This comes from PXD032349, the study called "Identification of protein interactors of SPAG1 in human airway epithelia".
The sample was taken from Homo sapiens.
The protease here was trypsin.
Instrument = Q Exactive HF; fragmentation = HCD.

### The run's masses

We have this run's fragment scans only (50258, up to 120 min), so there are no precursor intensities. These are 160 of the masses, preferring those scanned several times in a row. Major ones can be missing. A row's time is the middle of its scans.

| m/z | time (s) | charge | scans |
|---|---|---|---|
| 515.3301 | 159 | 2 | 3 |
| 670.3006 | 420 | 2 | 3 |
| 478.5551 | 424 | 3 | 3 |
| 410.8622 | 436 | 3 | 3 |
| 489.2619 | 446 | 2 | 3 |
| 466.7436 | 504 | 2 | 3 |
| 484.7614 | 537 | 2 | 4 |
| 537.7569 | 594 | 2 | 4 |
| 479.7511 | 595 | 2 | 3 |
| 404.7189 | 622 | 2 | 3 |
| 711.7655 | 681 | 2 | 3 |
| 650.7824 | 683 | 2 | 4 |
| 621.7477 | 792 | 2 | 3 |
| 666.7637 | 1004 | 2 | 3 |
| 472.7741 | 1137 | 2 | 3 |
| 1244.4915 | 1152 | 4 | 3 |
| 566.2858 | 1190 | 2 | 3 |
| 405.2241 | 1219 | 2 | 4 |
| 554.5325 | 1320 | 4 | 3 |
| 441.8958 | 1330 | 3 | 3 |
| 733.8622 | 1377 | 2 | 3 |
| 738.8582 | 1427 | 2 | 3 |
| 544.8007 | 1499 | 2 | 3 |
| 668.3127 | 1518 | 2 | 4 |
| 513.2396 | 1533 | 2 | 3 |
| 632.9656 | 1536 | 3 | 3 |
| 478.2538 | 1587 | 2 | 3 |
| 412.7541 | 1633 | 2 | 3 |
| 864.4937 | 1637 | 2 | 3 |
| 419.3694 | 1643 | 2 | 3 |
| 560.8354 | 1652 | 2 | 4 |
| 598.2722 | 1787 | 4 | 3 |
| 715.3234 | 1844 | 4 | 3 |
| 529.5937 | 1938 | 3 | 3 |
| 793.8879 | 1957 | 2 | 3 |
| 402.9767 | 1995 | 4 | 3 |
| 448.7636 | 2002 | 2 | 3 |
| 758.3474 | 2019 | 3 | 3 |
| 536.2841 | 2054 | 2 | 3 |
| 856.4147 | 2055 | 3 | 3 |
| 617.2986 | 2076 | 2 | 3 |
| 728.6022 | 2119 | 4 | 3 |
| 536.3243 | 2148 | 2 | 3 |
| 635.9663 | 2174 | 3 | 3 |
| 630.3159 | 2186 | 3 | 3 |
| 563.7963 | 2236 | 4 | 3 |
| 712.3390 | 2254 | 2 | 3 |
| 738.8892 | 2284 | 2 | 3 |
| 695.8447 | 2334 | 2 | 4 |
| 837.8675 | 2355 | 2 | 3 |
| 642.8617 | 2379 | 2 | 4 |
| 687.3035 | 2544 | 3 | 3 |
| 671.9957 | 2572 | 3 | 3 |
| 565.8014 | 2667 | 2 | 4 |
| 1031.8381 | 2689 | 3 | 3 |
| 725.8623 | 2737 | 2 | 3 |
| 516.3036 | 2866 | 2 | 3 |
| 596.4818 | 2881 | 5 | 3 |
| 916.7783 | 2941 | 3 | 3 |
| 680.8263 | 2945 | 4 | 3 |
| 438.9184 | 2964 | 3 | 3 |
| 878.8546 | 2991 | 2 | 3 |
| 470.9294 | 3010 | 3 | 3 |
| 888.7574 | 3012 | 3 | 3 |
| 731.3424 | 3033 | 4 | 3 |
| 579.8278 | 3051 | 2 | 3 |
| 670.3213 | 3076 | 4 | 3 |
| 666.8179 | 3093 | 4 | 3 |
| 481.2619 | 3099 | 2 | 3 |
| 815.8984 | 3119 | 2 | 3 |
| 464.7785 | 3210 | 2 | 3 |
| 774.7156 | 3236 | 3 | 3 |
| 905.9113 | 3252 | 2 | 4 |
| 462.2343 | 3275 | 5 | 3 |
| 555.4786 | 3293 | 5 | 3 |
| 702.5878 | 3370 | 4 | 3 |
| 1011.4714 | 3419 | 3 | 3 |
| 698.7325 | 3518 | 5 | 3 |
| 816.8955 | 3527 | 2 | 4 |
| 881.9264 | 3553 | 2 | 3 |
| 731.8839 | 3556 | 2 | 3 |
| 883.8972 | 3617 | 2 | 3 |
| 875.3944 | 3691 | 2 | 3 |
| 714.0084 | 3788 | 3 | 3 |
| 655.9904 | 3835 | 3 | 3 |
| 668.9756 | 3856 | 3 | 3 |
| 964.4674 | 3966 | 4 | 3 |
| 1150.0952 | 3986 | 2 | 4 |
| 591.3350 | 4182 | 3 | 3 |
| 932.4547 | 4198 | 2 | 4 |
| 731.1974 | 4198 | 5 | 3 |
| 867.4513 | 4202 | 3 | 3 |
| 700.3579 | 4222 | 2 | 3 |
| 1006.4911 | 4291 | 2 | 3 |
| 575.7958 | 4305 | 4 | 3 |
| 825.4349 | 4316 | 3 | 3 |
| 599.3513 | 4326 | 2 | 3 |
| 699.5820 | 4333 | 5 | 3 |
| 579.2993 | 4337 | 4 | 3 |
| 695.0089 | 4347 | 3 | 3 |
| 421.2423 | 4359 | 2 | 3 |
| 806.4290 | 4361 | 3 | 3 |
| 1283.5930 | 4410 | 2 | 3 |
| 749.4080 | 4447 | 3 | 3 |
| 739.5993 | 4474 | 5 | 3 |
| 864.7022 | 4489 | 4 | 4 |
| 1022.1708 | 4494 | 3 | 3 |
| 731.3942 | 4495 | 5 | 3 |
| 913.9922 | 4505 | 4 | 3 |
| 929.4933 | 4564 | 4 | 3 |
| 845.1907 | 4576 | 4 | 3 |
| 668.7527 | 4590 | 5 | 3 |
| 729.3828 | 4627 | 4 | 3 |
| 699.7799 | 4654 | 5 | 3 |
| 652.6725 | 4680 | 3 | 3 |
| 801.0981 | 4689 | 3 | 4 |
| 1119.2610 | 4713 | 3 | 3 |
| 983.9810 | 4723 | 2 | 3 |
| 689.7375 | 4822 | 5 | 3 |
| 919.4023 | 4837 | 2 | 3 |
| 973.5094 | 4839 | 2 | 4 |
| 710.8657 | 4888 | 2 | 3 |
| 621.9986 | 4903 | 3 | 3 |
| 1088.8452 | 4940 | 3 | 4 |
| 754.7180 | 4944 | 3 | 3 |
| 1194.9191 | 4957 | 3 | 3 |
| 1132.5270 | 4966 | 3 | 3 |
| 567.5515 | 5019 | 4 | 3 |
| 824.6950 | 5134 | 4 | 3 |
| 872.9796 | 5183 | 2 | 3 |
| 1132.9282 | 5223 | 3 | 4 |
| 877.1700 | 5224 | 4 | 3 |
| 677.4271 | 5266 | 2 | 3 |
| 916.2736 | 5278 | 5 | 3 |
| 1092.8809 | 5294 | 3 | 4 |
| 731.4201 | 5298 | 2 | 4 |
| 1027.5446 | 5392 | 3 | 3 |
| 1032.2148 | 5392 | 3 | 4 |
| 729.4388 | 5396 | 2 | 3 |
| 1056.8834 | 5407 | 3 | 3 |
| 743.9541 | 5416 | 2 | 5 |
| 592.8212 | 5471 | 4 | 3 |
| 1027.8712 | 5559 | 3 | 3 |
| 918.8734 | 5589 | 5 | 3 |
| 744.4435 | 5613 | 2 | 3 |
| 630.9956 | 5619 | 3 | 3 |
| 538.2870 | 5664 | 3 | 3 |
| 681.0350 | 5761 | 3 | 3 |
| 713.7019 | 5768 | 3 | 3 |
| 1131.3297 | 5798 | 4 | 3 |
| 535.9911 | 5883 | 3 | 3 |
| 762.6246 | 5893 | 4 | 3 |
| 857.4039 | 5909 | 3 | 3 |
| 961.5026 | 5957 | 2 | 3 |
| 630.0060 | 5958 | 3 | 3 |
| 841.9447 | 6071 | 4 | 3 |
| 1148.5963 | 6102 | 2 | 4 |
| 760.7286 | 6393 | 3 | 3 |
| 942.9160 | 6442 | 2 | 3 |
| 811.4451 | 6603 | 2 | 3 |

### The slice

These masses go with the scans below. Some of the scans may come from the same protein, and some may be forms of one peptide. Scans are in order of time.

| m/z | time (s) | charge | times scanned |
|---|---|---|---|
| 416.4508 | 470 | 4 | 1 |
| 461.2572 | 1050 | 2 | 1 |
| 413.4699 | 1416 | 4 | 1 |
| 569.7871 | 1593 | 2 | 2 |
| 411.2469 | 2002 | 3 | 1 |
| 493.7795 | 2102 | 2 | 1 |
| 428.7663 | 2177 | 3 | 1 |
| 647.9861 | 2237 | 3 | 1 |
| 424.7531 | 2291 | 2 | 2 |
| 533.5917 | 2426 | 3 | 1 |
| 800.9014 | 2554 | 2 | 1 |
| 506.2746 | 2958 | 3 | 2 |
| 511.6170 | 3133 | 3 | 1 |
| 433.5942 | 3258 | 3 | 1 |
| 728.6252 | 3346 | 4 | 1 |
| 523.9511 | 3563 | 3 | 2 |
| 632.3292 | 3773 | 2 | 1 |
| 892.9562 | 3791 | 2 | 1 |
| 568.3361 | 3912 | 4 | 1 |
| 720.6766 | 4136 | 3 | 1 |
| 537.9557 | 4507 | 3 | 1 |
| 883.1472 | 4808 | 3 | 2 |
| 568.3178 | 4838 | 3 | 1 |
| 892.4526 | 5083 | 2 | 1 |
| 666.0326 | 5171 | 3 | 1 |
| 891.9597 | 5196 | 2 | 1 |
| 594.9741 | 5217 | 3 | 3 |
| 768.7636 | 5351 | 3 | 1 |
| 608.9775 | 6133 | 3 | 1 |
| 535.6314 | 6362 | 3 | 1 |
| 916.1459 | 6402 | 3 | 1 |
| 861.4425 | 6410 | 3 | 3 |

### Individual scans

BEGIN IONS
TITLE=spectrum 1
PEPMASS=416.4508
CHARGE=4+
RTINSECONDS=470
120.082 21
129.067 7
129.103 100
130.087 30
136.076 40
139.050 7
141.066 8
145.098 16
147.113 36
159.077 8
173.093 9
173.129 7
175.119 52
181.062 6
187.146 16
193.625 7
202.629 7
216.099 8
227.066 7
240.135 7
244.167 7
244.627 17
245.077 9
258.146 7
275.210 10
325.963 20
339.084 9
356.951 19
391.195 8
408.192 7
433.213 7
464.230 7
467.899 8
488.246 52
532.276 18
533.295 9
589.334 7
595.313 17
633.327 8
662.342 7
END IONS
Sequences that fit:
1. NEETLREEEEEKK (prob. 95%)
Source protein: Small ribosomal subunit protein mS25 (MRPS25, P82663)
Fragment matches: [(129.103, "y1-H2O"), (130.087, "y1-NH3"), (147.113, "y1"), (193.625, "y3-H2O^2"), (202.629, "y3^2"), (216.099, "a2"), (227.066, "b2-NH3"), (258.146, "y4-H2O^2"), (275.210, "y2"), (533.295, "y4"), (595.313, "y9^2"), (662.342, "y5")]

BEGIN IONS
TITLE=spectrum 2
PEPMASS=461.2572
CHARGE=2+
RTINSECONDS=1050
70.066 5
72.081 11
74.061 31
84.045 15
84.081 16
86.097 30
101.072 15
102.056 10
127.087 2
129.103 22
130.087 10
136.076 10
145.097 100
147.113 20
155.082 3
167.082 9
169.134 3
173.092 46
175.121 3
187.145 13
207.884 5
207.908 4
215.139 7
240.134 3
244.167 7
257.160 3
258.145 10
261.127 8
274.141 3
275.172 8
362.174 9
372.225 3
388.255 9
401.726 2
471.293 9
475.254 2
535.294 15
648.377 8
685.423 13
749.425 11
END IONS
Sequences that fit:
1. TATIM[Oxidation]IQK (prob. 99%)
Source protein: Unconventional myosin-Vb (MYO5B, Q9ULV0)
Fragment matches: [(74.061, "a1"), (84.045, "Q-NH3 immonium"), (84.081, "K-NH3 immonium"), (86.097, "L/I immonium"), (101.072, "Q immonium"), (129.103, "y1-H2O"), (130.087, "y1-NH3"), (145.097, "a2"), (147.113, "y1"), (155.082, "b2-H2O"), (173.092, "b2"), (187.145, "TI-CO internal"), (215.139, "TI internal"), (257.160, "y2-H2O"), (258.145, "y2-NH3"), (261.127, "IM[Oxidation] internal"), (274.141, "b3"), (275.172, "y2"), (362.174, "TIM[Oxidation] internal"), (388.255, "y3"), (401.726, "y7-H2O^2"), (471.293, "y4-CH4SO"), (535.294, "y4"), (648.377, "y5"), (685.423, "y6-CH4SO"), (749.425, "y6")]

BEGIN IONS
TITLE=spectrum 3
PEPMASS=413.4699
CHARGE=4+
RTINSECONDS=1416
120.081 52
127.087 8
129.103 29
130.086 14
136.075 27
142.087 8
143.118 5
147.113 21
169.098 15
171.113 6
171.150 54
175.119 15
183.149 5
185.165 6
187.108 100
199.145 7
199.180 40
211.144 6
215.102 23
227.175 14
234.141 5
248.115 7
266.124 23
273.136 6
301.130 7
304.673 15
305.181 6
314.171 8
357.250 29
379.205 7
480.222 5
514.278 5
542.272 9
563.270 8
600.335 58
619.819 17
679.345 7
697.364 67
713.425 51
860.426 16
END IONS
Sequences that fit:
1. VVDVIGAHYPGTHSAK (prob. 99%)
Source protein: Galactocerebrosidase (GALC, P54803)
Fragment matches: [(129.103, "y1-H2O"), (130.086, "y1-NH3"), (136.075, "Y immonium"), (147.113, "y1"), (171.150, "a2"), (199.145, "b2"), (266.124, "GAH internal"), (305.181, "y3"), (314.171, "b3"), (480.222, "PGTHS internal"), (563.270, "y11^2"), (619.819, "y12^2"), (679.345, "y7-H2O"), (697.364, "y7"), (860.426, "y8")]

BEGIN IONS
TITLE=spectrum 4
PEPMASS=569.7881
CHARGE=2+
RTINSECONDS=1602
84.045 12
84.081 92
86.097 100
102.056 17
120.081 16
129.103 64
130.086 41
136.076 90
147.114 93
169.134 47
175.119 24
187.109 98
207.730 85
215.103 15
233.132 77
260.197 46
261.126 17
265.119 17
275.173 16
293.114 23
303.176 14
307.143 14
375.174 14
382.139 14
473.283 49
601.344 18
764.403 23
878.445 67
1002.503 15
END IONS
Sequences that fit:
1. M[Oxidation]LNYQGLQR (prob. 99%)
Source protein: Galactocerebrosidase (GALC, P54803)
Fragment matches: [(84.045, "Q-NH3 immonium"), (86.097, "L/I immonium"), (136.076, "Y immonium"), (175.119, "y1"), (233.132, "a2"), (261.126, "b2"), (303.176, "y2"), (375.174, "b3"), (473.283, "y4"), (601.344, "y5"), (764.403, "y6"), (878.445, "y7")]

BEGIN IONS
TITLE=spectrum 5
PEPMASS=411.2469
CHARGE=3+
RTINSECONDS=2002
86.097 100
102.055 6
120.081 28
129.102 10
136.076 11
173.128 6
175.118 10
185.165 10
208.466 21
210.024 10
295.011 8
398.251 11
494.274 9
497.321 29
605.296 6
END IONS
Sequences that fit:
1. RAAVVIQAFTR (prob. 90%)
Source protein: Unconventional myosin-Vb (MYO5B, Q9ULV0)
Fragment matches: [(86.097, "L/I immonium"), (120.081, "F immonium"), (175.118, "y1"), (398.251, "b4"), (494.274, "y4"), (497.321, "b5"), (605.296, "y5-NH3")]

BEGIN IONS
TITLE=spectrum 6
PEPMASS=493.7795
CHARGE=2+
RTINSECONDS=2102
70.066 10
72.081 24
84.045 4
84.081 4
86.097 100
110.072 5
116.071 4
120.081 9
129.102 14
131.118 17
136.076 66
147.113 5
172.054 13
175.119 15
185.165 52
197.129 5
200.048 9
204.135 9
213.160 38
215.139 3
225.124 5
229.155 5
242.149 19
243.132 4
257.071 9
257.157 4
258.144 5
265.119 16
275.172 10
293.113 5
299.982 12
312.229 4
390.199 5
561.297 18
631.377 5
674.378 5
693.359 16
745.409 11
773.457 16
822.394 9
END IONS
Sequences that fit:
1. LQLEIDQK (prob. 60%)
Source protein: Nuclear migration protein nudC (NUDC, Q9Y266), if the peptide is right
Fragment matches: [(84.045, "E-H2O immonium"), (84.081, "K-NH3 immonium"), (86.097, "L/I immonium"), (129.102, "y1-H2O"), (147.113, "y1"), (225.124, "b2-NH3"), (242.149, "b2"), (258.144, "y2-NH3"), (275.172, "y2"), (390.199, "y3"), (745.409, "y6")]

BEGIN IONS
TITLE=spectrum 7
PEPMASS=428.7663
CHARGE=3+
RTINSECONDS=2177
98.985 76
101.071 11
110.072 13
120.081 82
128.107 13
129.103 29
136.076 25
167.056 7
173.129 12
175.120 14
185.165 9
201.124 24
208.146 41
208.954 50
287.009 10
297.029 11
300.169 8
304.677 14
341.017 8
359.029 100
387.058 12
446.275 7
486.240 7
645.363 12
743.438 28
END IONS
Sequences that fit: no reliable match

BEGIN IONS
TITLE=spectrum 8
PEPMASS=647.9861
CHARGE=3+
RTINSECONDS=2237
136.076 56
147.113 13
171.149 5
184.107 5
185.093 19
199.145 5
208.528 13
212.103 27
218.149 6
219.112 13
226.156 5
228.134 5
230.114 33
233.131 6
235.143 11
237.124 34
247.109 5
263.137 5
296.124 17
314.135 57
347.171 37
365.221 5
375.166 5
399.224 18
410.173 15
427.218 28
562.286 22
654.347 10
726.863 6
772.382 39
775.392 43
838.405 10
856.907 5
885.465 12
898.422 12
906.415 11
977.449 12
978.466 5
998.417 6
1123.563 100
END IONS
Sequences that fit:
1. GATYPSEIPKEDSTTFAK (prob. 99%)
Source protein: LIM domain only protein 7 (LMO7, Q8WWI1)
Fragment matches: [(136.076, "Y immonium"), (147.113, "y1"), (185.093, "PS internal"), (212.103, "b3-H2O"), (218.149, "y2"), (219.112, "FA internal"), (226.156, "PK internal"), (230.114, "b3"), (296.124, "PSE-H2O internal"), (314.135, "PSE internal"), (365.221, "y3"), (375.166, "b4-H2O"), (427.218, "PSEI internal"), (562.286, "y10^2"), (654.347, "y6"), (726.863, "y13^2"), (775.392, "y14^2"), (898.422, "y8"), (1123.563, "y10")]

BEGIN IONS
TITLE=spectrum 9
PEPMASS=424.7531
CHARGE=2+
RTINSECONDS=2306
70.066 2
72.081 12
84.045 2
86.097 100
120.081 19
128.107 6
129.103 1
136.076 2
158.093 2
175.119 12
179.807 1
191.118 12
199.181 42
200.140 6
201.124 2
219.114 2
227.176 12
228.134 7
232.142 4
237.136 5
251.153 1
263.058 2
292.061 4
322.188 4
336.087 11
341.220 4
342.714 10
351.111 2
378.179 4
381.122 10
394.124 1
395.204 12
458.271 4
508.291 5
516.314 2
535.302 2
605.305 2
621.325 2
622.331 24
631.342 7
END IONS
Sequences that fit:
1. LLNIYGR (prob. 99%)
Source protein: Unconventional myosin-Id (MYO1D, O94832)
Fragment matches: [(86.097, "L/I immonium"), (136.076, "Y immonium"), (158.093, "y1-NH3"), (175.119, "y1"), (199.181, "a2"), (200.140, "LN-CO internal"), (227.176, "b2"), (228.134, "LN internal"), (232.142, "y2"), (341.220, "b3"), (378.179, "y3-NH3"), (395.204, "y3"), (508.291, "y4"), (605.305, "y5-NH3"), (622.331, "y5")]

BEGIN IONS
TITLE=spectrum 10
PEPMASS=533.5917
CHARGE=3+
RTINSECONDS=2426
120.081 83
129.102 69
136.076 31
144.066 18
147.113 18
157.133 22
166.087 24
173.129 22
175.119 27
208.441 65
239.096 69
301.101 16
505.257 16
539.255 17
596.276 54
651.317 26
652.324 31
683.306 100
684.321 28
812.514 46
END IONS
Sequences that fit: unidentified

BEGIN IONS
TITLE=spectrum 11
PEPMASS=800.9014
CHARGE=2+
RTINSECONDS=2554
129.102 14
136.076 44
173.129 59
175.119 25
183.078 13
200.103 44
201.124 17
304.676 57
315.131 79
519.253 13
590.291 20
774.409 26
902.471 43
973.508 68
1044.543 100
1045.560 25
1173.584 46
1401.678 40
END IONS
Sequences that fit:
1. AQDLEAAQALAQSER (prob. 99%)
Source protein: Unconventional myosin-Vb (MYO5B, Q9ULV0)
Fragment matches: [(175.119, "y1"), (183.078, "b2-NH3"), (200.103, "b2"), (315.131, "b3"), (519.253, "y4"), (590.291, "y5"), (774.409, "y7"), (902.471, "y8"), (973.508, "y9"), (1044.543, "y10"), (1173.584, "y11")]

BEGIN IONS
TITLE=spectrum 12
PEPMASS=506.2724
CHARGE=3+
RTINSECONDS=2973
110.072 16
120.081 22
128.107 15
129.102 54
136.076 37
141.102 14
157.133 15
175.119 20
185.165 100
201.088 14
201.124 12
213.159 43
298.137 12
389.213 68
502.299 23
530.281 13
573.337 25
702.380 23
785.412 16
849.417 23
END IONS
Sequences that fit:
1. VLASSPIM[Oxidation]EAIGNAK (prob. 99%)
Source protein: Unconventional myosin-Vb (MYO5B, Q9ULV0)
Fragment matches: [(129.102, "y1-H2O"), (185.165, "a2"), (201.088, "EA internal"), (201.124, "y2-NH3"), (213.159, "b2"), (389.213, "y4"), (502.299, "y5"), (530.281, "y10^2"), (573.337, "y6"), (702.380, "y7"), (785.412, "y8-CH4SO"), (849.417, "y8")]

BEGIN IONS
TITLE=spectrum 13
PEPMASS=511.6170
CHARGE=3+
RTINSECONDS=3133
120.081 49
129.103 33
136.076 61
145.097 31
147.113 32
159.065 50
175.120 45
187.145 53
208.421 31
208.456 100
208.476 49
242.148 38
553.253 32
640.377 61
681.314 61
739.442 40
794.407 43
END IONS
Sequences that fit:
1. LRDAAIVIQC[Carbamidomethyl]AFR (prob. 90%)
Source protein: Unconventional myosin-Vb (MYO5B, Q9ULV0)
Fragment matches: [(120.081, "F immonium"), (175.120, "y1"), (242.148, "IQ internal"), (553.253, "y4"), (640.377, "b6"), (681.314, "y5"), (739.442, "b7"), (794.407, "y6")]

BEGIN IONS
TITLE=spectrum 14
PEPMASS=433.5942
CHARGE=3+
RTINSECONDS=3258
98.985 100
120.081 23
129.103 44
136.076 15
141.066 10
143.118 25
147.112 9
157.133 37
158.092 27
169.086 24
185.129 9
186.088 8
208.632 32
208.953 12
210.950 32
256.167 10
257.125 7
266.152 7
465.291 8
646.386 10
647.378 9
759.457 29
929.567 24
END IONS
Sequences that fit:
1. NAAIAVLEELKK (prob. 99%)
Source protein: Double-stranded RNA-binding protein Staufen homolog 1 (STAU1, O95793)
Fragment matches: [(129.103, "y1-H2O"), (147.112, "y1"), (158.092, "a2"), (186.088, "b2"), (256.167, "AAI internal"), (257.125, "b3"), (465.291, "y8^2"), (646.386, "y5"), (759.457, "y6"), (929.567, "y8")]

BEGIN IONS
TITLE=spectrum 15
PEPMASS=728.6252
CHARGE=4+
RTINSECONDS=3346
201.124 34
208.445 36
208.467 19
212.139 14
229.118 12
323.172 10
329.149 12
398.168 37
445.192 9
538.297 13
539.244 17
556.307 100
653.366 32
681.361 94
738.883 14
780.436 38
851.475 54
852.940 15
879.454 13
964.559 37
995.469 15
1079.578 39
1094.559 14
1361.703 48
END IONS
Sequences that fit:
1. KVQAEPPQTDIDLDPNADLAYNSLKR (prob. 90%)
Source protein: Unconventional myosin-Vb (MYO5B, Q9ULV0)
Fragment matches: [(201.124, "SL internal"), (229.118, "DI internal"), (323.172, "PPQ internal"), (329.149, "QAE internal"), (398.168, "DPNA internal"), (445.192, "TDID internal"), (538.297, "b5-H2O"), (539.244, "PPQTD internal"), (556.307, "b5"), (653.366, "b6"), (681.361, "y12^2"), (738.883, "y13^2"), (780.436, "y6"), (851.475, "y7"), (852.940, "y15^2"), (964.559, "y8"), (1079.578, "y9"), (1094.559, "b10"), (1361.703, "y12")]

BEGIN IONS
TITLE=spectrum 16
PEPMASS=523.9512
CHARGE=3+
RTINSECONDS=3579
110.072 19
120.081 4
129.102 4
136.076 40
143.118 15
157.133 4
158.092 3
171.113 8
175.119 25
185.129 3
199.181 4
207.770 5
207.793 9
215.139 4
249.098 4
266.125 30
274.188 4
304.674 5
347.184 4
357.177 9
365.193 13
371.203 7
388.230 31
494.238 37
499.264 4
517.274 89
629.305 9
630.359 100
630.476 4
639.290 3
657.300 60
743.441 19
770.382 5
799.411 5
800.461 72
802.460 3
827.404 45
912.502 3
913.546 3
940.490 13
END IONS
Sequences that fit:
1. HQVEYLGLLENVR (prob. 99%)
Source protein: Unconventional myosin-Id (MYO1D, O94832)
Fragment matches: [(110.072, "H immonium"), (136.076, "Y immonium"), (143.118, "LG-CO internal"), (158.092, "y1-NH3"), (171.113, "LG internal"), (175.119, "y1"), (249.098, "b2-NH3"), (266.125, "b2"), (274.188, "y2"), (347.184, "b3-H2O"), (357.177, "QVE internal"), (365.193, "b3"), (371.203, "y3-NH3"), (388.230, "y3"), (494.238, "b4"), (499.264, "y4-H2O"), (517.274, "y4"), (629.305, "a5"), (630.359, "y5"), (639.290, "b5-H2O"), (657.300, "b5"), (743.441, "y6"), (770.382, "b6"), (799.411, "a7"), (800.461, "y7"), (827.404, "b7"), (913.546, "y8"), (940.490, "b8")]

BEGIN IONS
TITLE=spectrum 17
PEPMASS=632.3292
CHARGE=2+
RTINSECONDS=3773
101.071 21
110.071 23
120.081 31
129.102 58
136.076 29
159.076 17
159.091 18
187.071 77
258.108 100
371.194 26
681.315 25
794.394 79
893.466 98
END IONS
Relative to scan 13, this peptide measures about 269.19 Da lighter. Recurring here: scan 13's y5 and y6. Moved by the same mass: scan 13's b6 to 371.194 (b4 here).
Sequences that fit:
1. DAAIVIQC[Carbamidomethyl]AFR (prob. 99%)
Source protein: Unconventional myosin-Vb (MYO5B, Q9ULV0)
Fragment matches: [(101.071, "Q immonium"), (120.081, "F immonium"), (159.076, "a2"), (187.071, "b2"), (258.108, "b3"), (371.194, "b4"), (681.315, "y5"), (794.394, "y6"), (893.466, "y7")]

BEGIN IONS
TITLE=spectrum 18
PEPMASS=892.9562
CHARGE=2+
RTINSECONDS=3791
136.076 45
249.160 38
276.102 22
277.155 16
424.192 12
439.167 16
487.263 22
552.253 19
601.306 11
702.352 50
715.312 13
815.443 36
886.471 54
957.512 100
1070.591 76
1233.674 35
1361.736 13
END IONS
Sequences that fit:
1. YIM[Oxidation]QYIAAITNPSQR (prob. 99%)
Source protein: Unconventional myosin-Id (MYO1D, O94832)
Fragment matches: [(136.076, "Y immonium"), (249.160, "a2"), (276.102, "M[Oxidation]Q internal"), (277.155, "b2"), (424.192, "b3"), (439.167, "M[Oxidation]QY internal"), (487.263, "y4"), (552.253, "b4"), (601.306, "y5"), (702.352, "y6"), (715.312, "b5"), (815.443, "y7"), (886.471, "y8"), (957.512, "y9"), (1070.591, "y10"), (1233.674, "y11"), (1361.736, "y12")]

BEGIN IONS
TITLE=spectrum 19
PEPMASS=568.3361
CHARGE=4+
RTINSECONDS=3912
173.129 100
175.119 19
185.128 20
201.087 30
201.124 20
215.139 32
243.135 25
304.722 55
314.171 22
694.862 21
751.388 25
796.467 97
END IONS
Sequences that fit:
1. IAELLENVTLIHKPVSLQPR (prob. 60%)
Source protein: Ubiquitin carboxyl-terminal hydrolase 10 (USP10, Q14694), if the peptide is right
Fragment matches: [(175.119, "y1"), (185.128, "b2"), (314.171, "b3"), (796.467, "y7")]

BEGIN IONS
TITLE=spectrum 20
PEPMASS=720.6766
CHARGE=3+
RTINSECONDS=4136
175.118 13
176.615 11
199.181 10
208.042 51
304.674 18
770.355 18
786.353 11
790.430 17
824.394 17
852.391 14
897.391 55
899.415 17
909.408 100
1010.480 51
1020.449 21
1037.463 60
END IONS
Sequences that fit:
1. SFHSFYQLLQGGSEQM[Dioxidation]LR (prob. 35%)
Source protein: Unconventional myosin-Id (MYO1D, O94832), if the peptide is right
Fragment matches: [(175.118, "y1"), (852.391, "y7"), (897.391, "b7"), (909.408, "y8"), (1010.480, "b8"), (1020.449, "y9-NH3"), (1037.463, "y9")]

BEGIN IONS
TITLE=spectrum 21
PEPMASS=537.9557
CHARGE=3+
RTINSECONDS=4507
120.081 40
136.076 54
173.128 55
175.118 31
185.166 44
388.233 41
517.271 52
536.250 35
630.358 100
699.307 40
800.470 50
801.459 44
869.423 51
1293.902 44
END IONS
Relative to scan 16, this peptide measures about 42.01 Da heavier. The peaks in common include scan 16's y1, y3, y4, y5 and y7. Shifted by that mass: that scan's b4 to 536.250, b5 to 699.307, b7 to 869.423.
Sequences that fit:
1. [Acetyl]-HQVEYLGLLENVR (prob. 80%)
Source protein: Unconventional myosin-Id (MYO1D, O94832), if the peptide is right
Fragment matches: [(136.076, "Y immonium"), (175.118, "y1"), (388.233, "y3"), (517.271, "y4"), (536.250, "b4"), (630.358, "y5"), (699.307, "b5"), (800.470, "y7"), (869.423, "b7")]

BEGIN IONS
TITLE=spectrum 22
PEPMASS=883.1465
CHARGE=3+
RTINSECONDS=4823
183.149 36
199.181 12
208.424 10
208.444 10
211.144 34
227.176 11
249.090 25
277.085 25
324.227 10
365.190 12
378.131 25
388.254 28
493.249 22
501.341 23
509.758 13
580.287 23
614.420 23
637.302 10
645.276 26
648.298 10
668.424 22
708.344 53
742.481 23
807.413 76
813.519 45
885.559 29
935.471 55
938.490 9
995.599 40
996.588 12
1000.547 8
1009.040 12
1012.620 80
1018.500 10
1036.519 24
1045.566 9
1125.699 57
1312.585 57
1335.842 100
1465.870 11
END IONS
Sequences that fit:
1. NLHQSGAVQTM[Oxidation]EPLIQAAQLLQLK (prob. 99%)
Source protein: Unconventional myosin-Vb (MYO5B, Q9ULV0)
Fragment matches: [(183.149, "PL-CO internal"), (199.181, "LI-CO internal"), (211.144, "PL internal"), (227.176, "LI internal"), (249.090, "TM[Oxidation] internal"), (277.085, "M[Oxidation]E internal"), (324.227, "PLI internal"), (365.190, "b3"), (378.131, "TM[Oxidation]E internal"), (388.254, "y3"), (493.249, "b4"), (501.341, "y4"), (509.758, "b10-H2O^2"), (580.287, "b5"), (614.420, "y5"), (637.302, "b6"), (648.298, "b12-NH3^2"), (668.424, "y12^2"), (708.344, "b7"), (742.481, "y6"), (807.413, "b8"), (813.519, "y7"), (935.471, "b9"), (995.599, "y9-NH3"), (1012.620, "y9"), (1018.500, "b10-H2O"), (1036.519, "b10"), (1125.699, "y10"), (1312.585, "b12"), (1335.842, "y12")]

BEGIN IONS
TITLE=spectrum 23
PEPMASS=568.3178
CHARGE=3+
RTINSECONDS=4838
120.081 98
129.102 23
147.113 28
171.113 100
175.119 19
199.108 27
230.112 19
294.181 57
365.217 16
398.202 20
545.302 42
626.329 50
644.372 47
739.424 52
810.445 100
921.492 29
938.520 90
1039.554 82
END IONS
Sequences that fit:
1. AVSDRLAPGAPRGNPPK (prob. 60%)
Source protein: Protein L-Myc (MYCL, P12524), if the peptide is right
Fragment matches: [(129.102, "y1-H2O"), (147.113, "y1"), (171.113, "b2"), (810.445, "b8"), (921.492, "b10-NH3"), (938.520, "b10")]

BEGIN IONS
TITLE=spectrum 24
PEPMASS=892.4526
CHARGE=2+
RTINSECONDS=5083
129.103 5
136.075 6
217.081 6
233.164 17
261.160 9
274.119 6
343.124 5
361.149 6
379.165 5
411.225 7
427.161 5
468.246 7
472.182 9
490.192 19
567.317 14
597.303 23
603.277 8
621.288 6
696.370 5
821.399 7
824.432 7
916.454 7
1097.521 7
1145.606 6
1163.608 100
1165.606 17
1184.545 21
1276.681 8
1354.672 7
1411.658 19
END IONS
Sequences that fit:
1. GSFSEIPELQVWYTK (prob. 99%)
Source protein: Galactocerebrosidase (GALC, P54803)
Fragment matches: [(129.103, "y1-H2O"), (136.075, "Y immonium"), (217.081, "SE internal"), (274.119, "b3-H2O"), (361.149, "b4-H2O"), (379.165, "b4"), (411.225, "y3"), (468.246, "PELQ internal"), (490.192, "b5-H2O"), (567.317, "PELQV internal"), (597.303, "y4"), (603.277, "b6-H2O"), (621.288, "b6"), (696.370, "y5"), (824.432, "y6"), (1145.606, "y9-H2O"), (1163.608, "y9"), (1276.681, "y10")]

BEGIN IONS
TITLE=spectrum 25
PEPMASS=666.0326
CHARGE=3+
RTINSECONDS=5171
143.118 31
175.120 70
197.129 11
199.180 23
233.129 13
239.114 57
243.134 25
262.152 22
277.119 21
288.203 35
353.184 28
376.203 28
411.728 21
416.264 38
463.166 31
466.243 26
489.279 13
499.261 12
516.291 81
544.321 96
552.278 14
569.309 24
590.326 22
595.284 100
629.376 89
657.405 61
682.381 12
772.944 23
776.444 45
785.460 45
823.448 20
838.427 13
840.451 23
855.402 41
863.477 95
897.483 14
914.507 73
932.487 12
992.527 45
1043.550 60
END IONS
Sequences that fit:
1. QIQAQISALEEQLQQIR (prob. 99%)
Source protein: Keratin, type I cytoskeletal 10 (KRT10, P13645) (or a close relative), a common contaminant
Fragment matches: [(175.120, "y1"), (288.203, "y2"), (353.184, "b3-NH3"), (416.264, "y3"), (544.321, "y4"), (552.278, "b5-NH3"), (569.309, "b5"), (657.405, "y5"), (682.381, "b6"), (785.460, "y6"), (840.451, "b8"), (897.483, "y7-NH3"), (914.507, "y7"), (1043.550, "y8")]

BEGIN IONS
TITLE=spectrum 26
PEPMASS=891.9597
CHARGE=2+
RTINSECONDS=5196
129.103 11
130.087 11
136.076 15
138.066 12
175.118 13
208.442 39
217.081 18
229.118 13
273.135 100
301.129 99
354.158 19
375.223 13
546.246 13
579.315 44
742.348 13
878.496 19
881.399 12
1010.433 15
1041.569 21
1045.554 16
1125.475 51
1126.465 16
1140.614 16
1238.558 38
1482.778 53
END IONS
Sequences that fit:
1. HYAGDVVYSVIGFIDK (prob. 90%)
Source protein: Unconventional myosin-Id (MYO1D, O94832)
Fragment matches: [(129.103, "y1-H2O"), (130.087, "y1-NH3"), (136.076, "Y immonium"), (229.118, "ID internal"), (273.135, "a2"), (301.129, "b2"), (354.158, "b3-H2O"), (375.223, "y3"), (579.315, "y5"), (742.348, "b7"), (878.496, "y8"), (1041.569, "y9"), (1140.614, "y10"), (1482.778, "y14")]

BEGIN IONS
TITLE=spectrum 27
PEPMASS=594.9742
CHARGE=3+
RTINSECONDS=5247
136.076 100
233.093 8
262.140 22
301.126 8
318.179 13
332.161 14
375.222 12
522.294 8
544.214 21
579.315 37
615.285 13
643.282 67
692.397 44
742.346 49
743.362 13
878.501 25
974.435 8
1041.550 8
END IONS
Same neutral mass as scan 26, in a different charge state. The peaks in common include scan 26's b2, b7, y3, y5, y8 and y9.
Sequences that fit:
1. HYAGDVVYSVIGFIDK (prob. 99%)
Source protein: Unconventional myosin-Id (MYO1D, O94832)
Fragment matches: [(136.076, "Y immonium"), (262.140, "y2"), (301.126, "b2"), (318.179, "IGF internal"), (375.222, "y3"), (522.294, "y4"), (544.214, "b5"), (579.315, "y5"), (615.285, "a6"), (643.282, "b6"), (692.397, "y6"), (742.346, "b7"), (878.501, "y8"), (974.435, "b9-H2O"), (1041.550, "y9")]

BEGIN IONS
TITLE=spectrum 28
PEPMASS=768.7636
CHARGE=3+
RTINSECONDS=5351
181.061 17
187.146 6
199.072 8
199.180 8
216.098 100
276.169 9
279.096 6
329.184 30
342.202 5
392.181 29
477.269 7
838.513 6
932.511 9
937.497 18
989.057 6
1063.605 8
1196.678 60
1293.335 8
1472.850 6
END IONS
Sequences that fit:
1. SQILDYLFKPNFGASLHILK (prob. 90%)
Source protein: Galactocerebrosidase (GALC, P54803)
Fragment matches: [(187.146, "y3^2"), (199.072, "b2-NH3"), (216.098, "b2"), (276.169, "FK internal"), (279.096, "DY internal"), (329.184, "b3"), (342.202, "ILD internal"), (392.181, "LDY internal"), (838.513, "y8"), (1196.678, "y11")]

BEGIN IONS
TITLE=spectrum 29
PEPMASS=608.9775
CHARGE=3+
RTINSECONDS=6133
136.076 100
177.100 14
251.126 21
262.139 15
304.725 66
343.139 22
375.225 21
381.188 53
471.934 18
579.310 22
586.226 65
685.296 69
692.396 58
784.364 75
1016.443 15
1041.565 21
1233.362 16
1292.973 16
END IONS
Relative to scan 26, the neutral mass is about 42.01 Da heavier. Shared peaks include scan 26's y3, y5 and y9. Moved by the same mass: that scan's b2 to 343.139, b7 to 784.364.
Sequences that fit:
1. [Acetyl]-HYAGDVVYSVIGFIDK (prob. 80%)
Source protein: Unconventional myosin-Id (MYO1D, O94832), if the peptide is right
Fragment matches: [(136.076, "Y immonium"), (262.139, "y2"), (343.139, "b2"), (375.225, "y3"), (579.310, "y5"), (586.226, "b5"), (685.296, "b6"), (692.396, "y6"), (784.364, "b7"), (1016.443, "b9-H2O"), (1041.565, "y9")]

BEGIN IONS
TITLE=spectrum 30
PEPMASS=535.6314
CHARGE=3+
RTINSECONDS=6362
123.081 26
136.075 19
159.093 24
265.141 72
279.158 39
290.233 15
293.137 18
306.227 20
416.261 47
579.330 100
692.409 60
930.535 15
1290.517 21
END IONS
Sequences that fit:
1. VTGDLAGWIIYALGR (prob. 60%)
Source protein: Galactocerebrosidase (GALC, P54803), if the peptide is right
Fragment matches: [(136.075, "Y immonium"), (159.093, "W immonium"), (416.261, "y4"), (579.330, "y5"), (692.409, "y6")]

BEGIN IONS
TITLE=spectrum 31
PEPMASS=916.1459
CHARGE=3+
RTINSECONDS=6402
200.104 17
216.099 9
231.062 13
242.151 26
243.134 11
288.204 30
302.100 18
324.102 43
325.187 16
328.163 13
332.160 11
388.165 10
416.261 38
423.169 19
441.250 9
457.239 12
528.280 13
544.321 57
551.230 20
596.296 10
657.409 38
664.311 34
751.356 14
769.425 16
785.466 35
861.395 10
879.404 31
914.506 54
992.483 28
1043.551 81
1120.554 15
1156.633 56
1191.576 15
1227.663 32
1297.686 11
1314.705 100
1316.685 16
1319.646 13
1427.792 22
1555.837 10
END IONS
Compared with scan 25, the neutral mass is about 750.34 Da heavier. The peaks in common include scan 25's y2, y3, y4, y5, y6, y7 and y8. Moved by the same mass: scan 25's b5 to 1319.646 (b11 here).
Sequences that fit:
1. YC[Carbamidomethyl]VQLSQIQAQISALEEQLQQIR (prob. 99%)
Source protein: Keratin, type I cytoskeletal 10 (KRT10, P13645) (or a close relative), a common contaminant
Fragment matches: [(200.104, "QA internal"), (216.099, "SQ internal"), (242.151, "QL internal"), (243.134, "LE internal"), (288.204, "y2"), (324.102, "b2"), (328.163, "QAQ internal"), (388.165, "C[Carbamidomethyl]VQ internal"), (416.261, "y3"), (423.169, "b3"), (441.250, "QIQA internal"), (457.239, "QLSQ internal"), (544.321, "y4"), (551.230, "b4"), (657.409, "y5"), (664.311, "b5"), (751.356, "b6"), (769.425, "y13-H2O^2"), (785.466, "y6"), (861.395, "b7-H2O"), (879.404, "b7"), (914.506, "y7"), (992.483, "b8"), (1043.551, "y8"), (1120.554, "b9"), (1156.633, "y9"), (1191.576, "b10"), (1227.663, "y10"), (1297.686, "y11-NH3"), (1314.705, "y11"), (1319.646, "b11"), (1427.792, "y12"), (1555.837, "y13")]

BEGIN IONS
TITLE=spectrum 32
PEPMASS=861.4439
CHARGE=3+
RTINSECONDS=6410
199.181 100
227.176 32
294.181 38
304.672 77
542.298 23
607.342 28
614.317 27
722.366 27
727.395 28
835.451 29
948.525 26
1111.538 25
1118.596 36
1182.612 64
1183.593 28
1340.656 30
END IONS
Sequences that fit:
1. IIASDNLWESISASM[Oxidation]LLDAELFK (prob. 90%)
Source protein: Galactocerebrosidase (GALC, P54803)
Fragment matches: [(199.181, "a2"), (227.176, "b2"), (294.181, "y2"), (607.342, "y5"), (614.317, "b6"), (722.366, "y6"), (727.395, "b7"), (835.451, "y7"), (948.525, "y8"), (1111.538, "b10-H2O"), (1182.612, "y10"), (1340.656, "y12")]

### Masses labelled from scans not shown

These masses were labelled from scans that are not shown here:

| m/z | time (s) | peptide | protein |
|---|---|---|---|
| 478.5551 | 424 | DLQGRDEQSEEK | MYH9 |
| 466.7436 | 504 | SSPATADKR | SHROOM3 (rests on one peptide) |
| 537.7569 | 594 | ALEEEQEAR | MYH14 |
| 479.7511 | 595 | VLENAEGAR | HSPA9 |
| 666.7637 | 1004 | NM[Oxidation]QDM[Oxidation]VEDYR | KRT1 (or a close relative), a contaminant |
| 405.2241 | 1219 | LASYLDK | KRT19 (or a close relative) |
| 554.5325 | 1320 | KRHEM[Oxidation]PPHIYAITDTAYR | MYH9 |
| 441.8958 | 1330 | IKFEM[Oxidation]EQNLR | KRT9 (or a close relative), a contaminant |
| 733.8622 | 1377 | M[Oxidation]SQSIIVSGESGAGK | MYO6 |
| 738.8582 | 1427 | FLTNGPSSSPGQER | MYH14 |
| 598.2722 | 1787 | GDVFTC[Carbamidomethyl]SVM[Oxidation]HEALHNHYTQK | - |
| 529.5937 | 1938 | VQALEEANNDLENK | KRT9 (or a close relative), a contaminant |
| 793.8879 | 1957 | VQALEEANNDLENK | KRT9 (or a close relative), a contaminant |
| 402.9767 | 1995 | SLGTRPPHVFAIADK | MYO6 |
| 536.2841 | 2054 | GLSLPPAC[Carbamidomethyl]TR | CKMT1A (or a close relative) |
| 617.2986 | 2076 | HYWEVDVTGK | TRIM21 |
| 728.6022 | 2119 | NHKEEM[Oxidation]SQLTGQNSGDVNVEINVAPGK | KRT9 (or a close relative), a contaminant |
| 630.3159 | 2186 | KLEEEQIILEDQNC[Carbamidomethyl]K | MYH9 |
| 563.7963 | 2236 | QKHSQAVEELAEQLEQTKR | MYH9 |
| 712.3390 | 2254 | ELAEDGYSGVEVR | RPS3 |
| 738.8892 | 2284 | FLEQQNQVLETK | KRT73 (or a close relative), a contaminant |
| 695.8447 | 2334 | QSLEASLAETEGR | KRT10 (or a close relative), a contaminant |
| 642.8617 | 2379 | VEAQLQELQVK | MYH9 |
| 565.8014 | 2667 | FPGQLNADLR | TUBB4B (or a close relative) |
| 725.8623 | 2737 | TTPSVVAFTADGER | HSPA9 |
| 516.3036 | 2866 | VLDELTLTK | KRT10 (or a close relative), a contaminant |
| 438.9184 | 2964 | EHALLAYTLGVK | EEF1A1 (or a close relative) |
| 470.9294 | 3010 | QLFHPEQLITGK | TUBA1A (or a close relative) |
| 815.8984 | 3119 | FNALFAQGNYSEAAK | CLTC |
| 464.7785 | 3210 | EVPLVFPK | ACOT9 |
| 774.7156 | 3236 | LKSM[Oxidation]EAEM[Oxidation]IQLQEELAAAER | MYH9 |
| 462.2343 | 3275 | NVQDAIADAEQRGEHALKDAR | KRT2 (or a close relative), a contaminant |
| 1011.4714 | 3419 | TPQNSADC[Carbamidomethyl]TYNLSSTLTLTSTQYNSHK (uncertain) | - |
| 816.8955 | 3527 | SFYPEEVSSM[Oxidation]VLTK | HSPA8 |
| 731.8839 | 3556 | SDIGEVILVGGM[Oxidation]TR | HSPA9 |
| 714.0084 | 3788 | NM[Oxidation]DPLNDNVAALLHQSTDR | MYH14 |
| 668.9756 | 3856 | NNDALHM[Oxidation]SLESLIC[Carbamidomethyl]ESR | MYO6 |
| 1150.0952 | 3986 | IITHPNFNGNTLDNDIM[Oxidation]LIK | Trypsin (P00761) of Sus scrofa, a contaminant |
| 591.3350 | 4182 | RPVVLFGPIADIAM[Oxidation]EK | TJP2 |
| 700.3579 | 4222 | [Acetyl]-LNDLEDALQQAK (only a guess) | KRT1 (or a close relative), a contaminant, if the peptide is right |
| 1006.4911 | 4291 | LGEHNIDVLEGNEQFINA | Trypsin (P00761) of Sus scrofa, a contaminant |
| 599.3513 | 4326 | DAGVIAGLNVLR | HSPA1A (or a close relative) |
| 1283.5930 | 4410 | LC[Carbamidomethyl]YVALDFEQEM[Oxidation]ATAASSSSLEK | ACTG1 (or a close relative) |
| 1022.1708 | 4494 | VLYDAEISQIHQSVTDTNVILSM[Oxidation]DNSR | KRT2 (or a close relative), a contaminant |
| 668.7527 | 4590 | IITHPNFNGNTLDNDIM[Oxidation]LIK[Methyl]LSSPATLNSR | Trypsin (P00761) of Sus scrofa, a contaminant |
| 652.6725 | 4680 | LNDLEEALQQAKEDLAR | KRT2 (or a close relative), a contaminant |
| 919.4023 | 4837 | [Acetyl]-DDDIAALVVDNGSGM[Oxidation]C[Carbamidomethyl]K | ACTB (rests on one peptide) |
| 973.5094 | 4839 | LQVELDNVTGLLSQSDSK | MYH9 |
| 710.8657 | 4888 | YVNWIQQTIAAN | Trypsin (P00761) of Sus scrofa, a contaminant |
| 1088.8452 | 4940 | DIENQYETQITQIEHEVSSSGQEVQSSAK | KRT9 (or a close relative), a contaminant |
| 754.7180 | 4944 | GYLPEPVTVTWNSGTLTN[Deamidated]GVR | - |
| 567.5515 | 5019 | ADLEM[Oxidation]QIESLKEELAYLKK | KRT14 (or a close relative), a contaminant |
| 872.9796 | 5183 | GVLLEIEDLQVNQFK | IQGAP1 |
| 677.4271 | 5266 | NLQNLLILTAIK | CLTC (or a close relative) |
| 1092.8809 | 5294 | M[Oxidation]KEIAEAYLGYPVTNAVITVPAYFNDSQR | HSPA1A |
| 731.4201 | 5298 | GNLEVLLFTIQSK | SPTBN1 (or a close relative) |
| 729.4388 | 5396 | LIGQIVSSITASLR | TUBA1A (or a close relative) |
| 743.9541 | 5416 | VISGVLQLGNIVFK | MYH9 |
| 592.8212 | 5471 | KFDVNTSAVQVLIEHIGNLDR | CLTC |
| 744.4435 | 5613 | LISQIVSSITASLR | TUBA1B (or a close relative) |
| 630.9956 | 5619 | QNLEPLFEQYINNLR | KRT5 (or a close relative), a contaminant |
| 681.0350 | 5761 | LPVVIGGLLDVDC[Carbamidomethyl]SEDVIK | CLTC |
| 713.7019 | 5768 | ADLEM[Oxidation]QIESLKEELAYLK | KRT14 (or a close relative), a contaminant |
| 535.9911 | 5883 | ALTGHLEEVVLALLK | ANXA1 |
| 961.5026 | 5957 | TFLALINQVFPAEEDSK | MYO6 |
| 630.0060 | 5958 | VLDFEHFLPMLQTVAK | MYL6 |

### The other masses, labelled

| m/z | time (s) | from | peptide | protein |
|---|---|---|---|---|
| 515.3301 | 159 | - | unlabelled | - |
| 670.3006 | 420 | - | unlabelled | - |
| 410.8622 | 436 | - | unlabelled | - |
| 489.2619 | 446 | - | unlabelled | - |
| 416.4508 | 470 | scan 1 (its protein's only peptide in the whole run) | NEETLREEEEEKK | MRPS25 (rests on one peptide) |
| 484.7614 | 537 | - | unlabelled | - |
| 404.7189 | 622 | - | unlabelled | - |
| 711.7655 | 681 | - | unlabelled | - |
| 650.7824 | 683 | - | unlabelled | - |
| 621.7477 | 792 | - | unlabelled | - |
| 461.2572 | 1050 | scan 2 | TATIM[Oxidation]IQK | MYO5B |
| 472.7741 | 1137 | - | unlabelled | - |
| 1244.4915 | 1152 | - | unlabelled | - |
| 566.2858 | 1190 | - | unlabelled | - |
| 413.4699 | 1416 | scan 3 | VVDVIGAHYPGTHSAK | GALC |
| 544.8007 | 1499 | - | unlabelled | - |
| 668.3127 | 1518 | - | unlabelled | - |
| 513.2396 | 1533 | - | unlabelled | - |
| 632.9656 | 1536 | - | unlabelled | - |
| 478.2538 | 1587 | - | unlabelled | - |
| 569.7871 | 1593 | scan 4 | M[Oxidation]LNYQGLQR | GALC |
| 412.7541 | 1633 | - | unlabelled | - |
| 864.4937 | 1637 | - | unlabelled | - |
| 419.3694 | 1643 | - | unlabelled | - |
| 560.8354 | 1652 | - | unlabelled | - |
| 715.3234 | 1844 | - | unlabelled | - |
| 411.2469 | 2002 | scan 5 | RAAVVIQAFTR | MYO5B |
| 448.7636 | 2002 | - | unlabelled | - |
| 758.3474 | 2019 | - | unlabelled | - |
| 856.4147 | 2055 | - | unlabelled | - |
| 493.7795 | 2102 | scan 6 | LQLEIDQK (uncertain) | NUDC, if the peptide is right |
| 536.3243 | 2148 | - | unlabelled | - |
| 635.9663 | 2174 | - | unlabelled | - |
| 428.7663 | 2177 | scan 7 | unlabelled | - |
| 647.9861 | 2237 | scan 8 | GATYPSEIPKEDSTTFAK | LMO7 |
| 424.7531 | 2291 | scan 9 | LLNIYGR | MYO1D |
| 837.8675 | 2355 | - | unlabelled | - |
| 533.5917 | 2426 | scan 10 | unlabelled | - |
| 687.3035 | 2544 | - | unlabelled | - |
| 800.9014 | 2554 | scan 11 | AQDLEAAQALAQSER | MYO5B |
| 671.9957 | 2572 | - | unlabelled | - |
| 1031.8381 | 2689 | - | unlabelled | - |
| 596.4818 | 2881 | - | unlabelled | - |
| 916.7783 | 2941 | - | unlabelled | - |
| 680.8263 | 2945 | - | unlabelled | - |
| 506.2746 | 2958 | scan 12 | VLASSPIM[Oxidation]EAIGNAK | MYO5B |
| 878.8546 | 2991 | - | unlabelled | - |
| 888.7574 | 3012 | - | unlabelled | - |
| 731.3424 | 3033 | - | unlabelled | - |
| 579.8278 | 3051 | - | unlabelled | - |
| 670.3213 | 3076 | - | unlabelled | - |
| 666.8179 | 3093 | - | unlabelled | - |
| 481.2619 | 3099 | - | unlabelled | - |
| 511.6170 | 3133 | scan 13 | LRDAAIVIQC[Carbamidomethyl]AFR | MYO5B |
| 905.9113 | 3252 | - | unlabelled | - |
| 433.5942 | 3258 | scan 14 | NAAIAVLEELKK | STAU1 |
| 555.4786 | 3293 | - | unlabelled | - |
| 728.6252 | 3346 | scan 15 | KVQAEPPQTDIDLDPNADLAYNSLKR | MYO5B |
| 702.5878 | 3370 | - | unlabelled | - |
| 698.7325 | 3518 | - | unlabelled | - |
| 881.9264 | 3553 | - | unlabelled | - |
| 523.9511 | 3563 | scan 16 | HQVEYLGLLENVR | MYO1D |
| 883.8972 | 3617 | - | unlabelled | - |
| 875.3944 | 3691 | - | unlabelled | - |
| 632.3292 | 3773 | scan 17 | DAAIVIQC[Carbamidomethyl]AFR | MYO5B |
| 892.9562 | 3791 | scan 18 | YIM[Oxidation]QYIAAITNPSQR | MYO1D |
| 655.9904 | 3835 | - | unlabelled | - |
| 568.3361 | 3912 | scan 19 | IAELLENVTLIHKPVSLQPR (uncertain) | USP10, if the peptide is right |
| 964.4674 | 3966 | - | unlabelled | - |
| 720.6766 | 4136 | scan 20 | SFHSFYQLLQGGSEQM[Dioxidation]LR (only a guess) | MYO1D, if the peptide is right |
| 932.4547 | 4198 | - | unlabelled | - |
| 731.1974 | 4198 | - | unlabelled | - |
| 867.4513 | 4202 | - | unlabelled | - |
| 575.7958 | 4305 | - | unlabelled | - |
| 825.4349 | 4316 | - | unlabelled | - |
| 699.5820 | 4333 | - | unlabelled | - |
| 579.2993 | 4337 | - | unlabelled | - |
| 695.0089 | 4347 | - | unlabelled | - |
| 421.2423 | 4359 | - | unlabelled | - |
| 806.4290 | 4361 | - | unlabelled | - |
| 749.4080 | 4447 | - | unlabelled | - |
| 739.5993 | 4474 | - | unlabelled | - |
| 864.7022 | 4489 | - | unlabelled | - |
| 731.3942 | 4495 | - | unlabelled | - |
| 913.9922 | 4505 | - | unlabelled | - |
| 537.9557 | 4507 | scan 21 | [Acetyl]-HQVEYLGLLENVR (uncertain) | MYO1D, if the peptide is right |
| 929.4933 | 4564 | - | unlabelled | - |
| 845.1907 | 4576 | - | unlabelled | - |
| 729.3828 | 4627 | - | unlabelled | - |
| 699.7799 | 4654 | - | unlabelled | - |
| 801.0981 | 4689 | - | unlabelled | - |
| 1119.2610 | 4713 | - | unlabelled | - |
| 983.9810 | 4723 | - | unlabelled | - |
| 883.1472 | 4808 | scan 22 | NLHQSGAVQTM[Oxidation]EPLIQAAQLLQLK | MYO5B |
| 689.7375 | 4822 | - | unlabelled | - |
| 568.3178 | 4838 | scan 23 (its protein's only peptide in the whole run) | AVSDRLAPGAPRGNPPK (uncertain) | MYCL, if the peptide is right (rests on one peptide) |
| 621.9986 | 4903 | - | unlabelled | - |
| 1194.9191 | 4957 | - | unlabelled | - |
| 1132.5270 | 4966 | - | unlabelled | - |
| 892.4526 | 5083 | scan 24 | GSFSEIPELQVWYTK | GALC |
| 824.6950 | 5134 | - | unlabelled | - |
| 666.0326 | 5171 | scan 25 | QIQAQISALEEQLQQIR | KRT10 (or a close relative), a contaminant |
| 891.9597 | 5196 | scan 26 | HYAGDVVYSVIGFIDK | MYO1D |
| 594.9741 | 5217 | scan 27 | HYAGDVVYSVIGFIDK | MYO1D |
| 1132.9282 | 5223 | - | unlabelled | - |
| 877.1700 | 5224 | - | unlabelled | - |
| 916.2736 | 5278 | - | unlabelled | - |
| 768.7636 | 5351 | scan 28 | SQILDYLFKPNFGASLHILK | GALC |
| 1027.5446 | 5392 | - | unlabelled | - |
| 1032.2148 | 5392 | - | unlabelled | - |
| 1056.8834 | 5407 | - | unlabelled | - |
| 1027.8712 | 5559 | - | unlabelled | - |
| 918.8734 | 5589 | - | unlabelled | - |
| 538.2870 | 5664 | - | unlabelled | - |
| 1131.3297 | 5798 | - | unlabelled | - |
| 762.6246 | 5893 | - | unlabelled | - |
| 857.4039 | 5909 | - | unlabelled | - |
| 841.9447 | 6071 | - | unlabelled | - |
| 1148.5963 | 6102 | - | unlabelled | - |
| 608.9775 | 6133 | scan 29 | [Acetyl]-HYAGDVVYSVIGFIDK (uncertain) | MYO1D, if the peptide is right |
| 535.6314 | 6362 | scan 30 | VTGDLAGWIIYALGR (uncertain) | GALC, if the peptide is right |
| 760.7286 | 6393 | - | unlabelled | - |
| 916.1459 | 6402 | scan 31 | YC[Carbamidomethyl]VQLSQIQAQISALEEQLQQIR | KRT10 (or a close relative), a contaminant |
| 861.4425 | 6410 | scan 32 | IIASDNLWESISASM[Oxidation]LLDAELFK | GALC |
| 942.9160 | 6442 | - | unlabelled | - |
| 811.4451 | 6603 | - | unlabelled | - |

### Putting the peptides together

- Scans 2, 5, 11, 12, 13, 15, 17 and 22: 8 peptides of Unconventional myosin-Vb (MYO5B, Q9ULV0). These scans cover residues 196-210, 766-773, 837-847, 883-895, 1177-1202, 1434-1448 and 1727-1750 of its 1848 residues.
- Scans 3, 4, 24, 28 and 32: 5 peptides of Galactocerebrosidase (GALC, P54803). These scans cover residues 80-99, 212-220, 223-261 and 415-429 of its 685 residues. Scan 30 may belong here too.
- Scans 9, 16, 18, 26 and 27: 4 peptides of Unconventional myosin-Id (MYO1D, O94832). These scans cover residues 54-60, 114-128, 507-522 and 608-620 of its 1006 residues. Scans 20, 21 and 29 may belong here too.
- Scans 25 and 31: 2 peptides of Keratin, type I cytoskeletal 10 (KRT10, P13645), a common contaminant. These scans cover residues 400-422 of its 584 residues.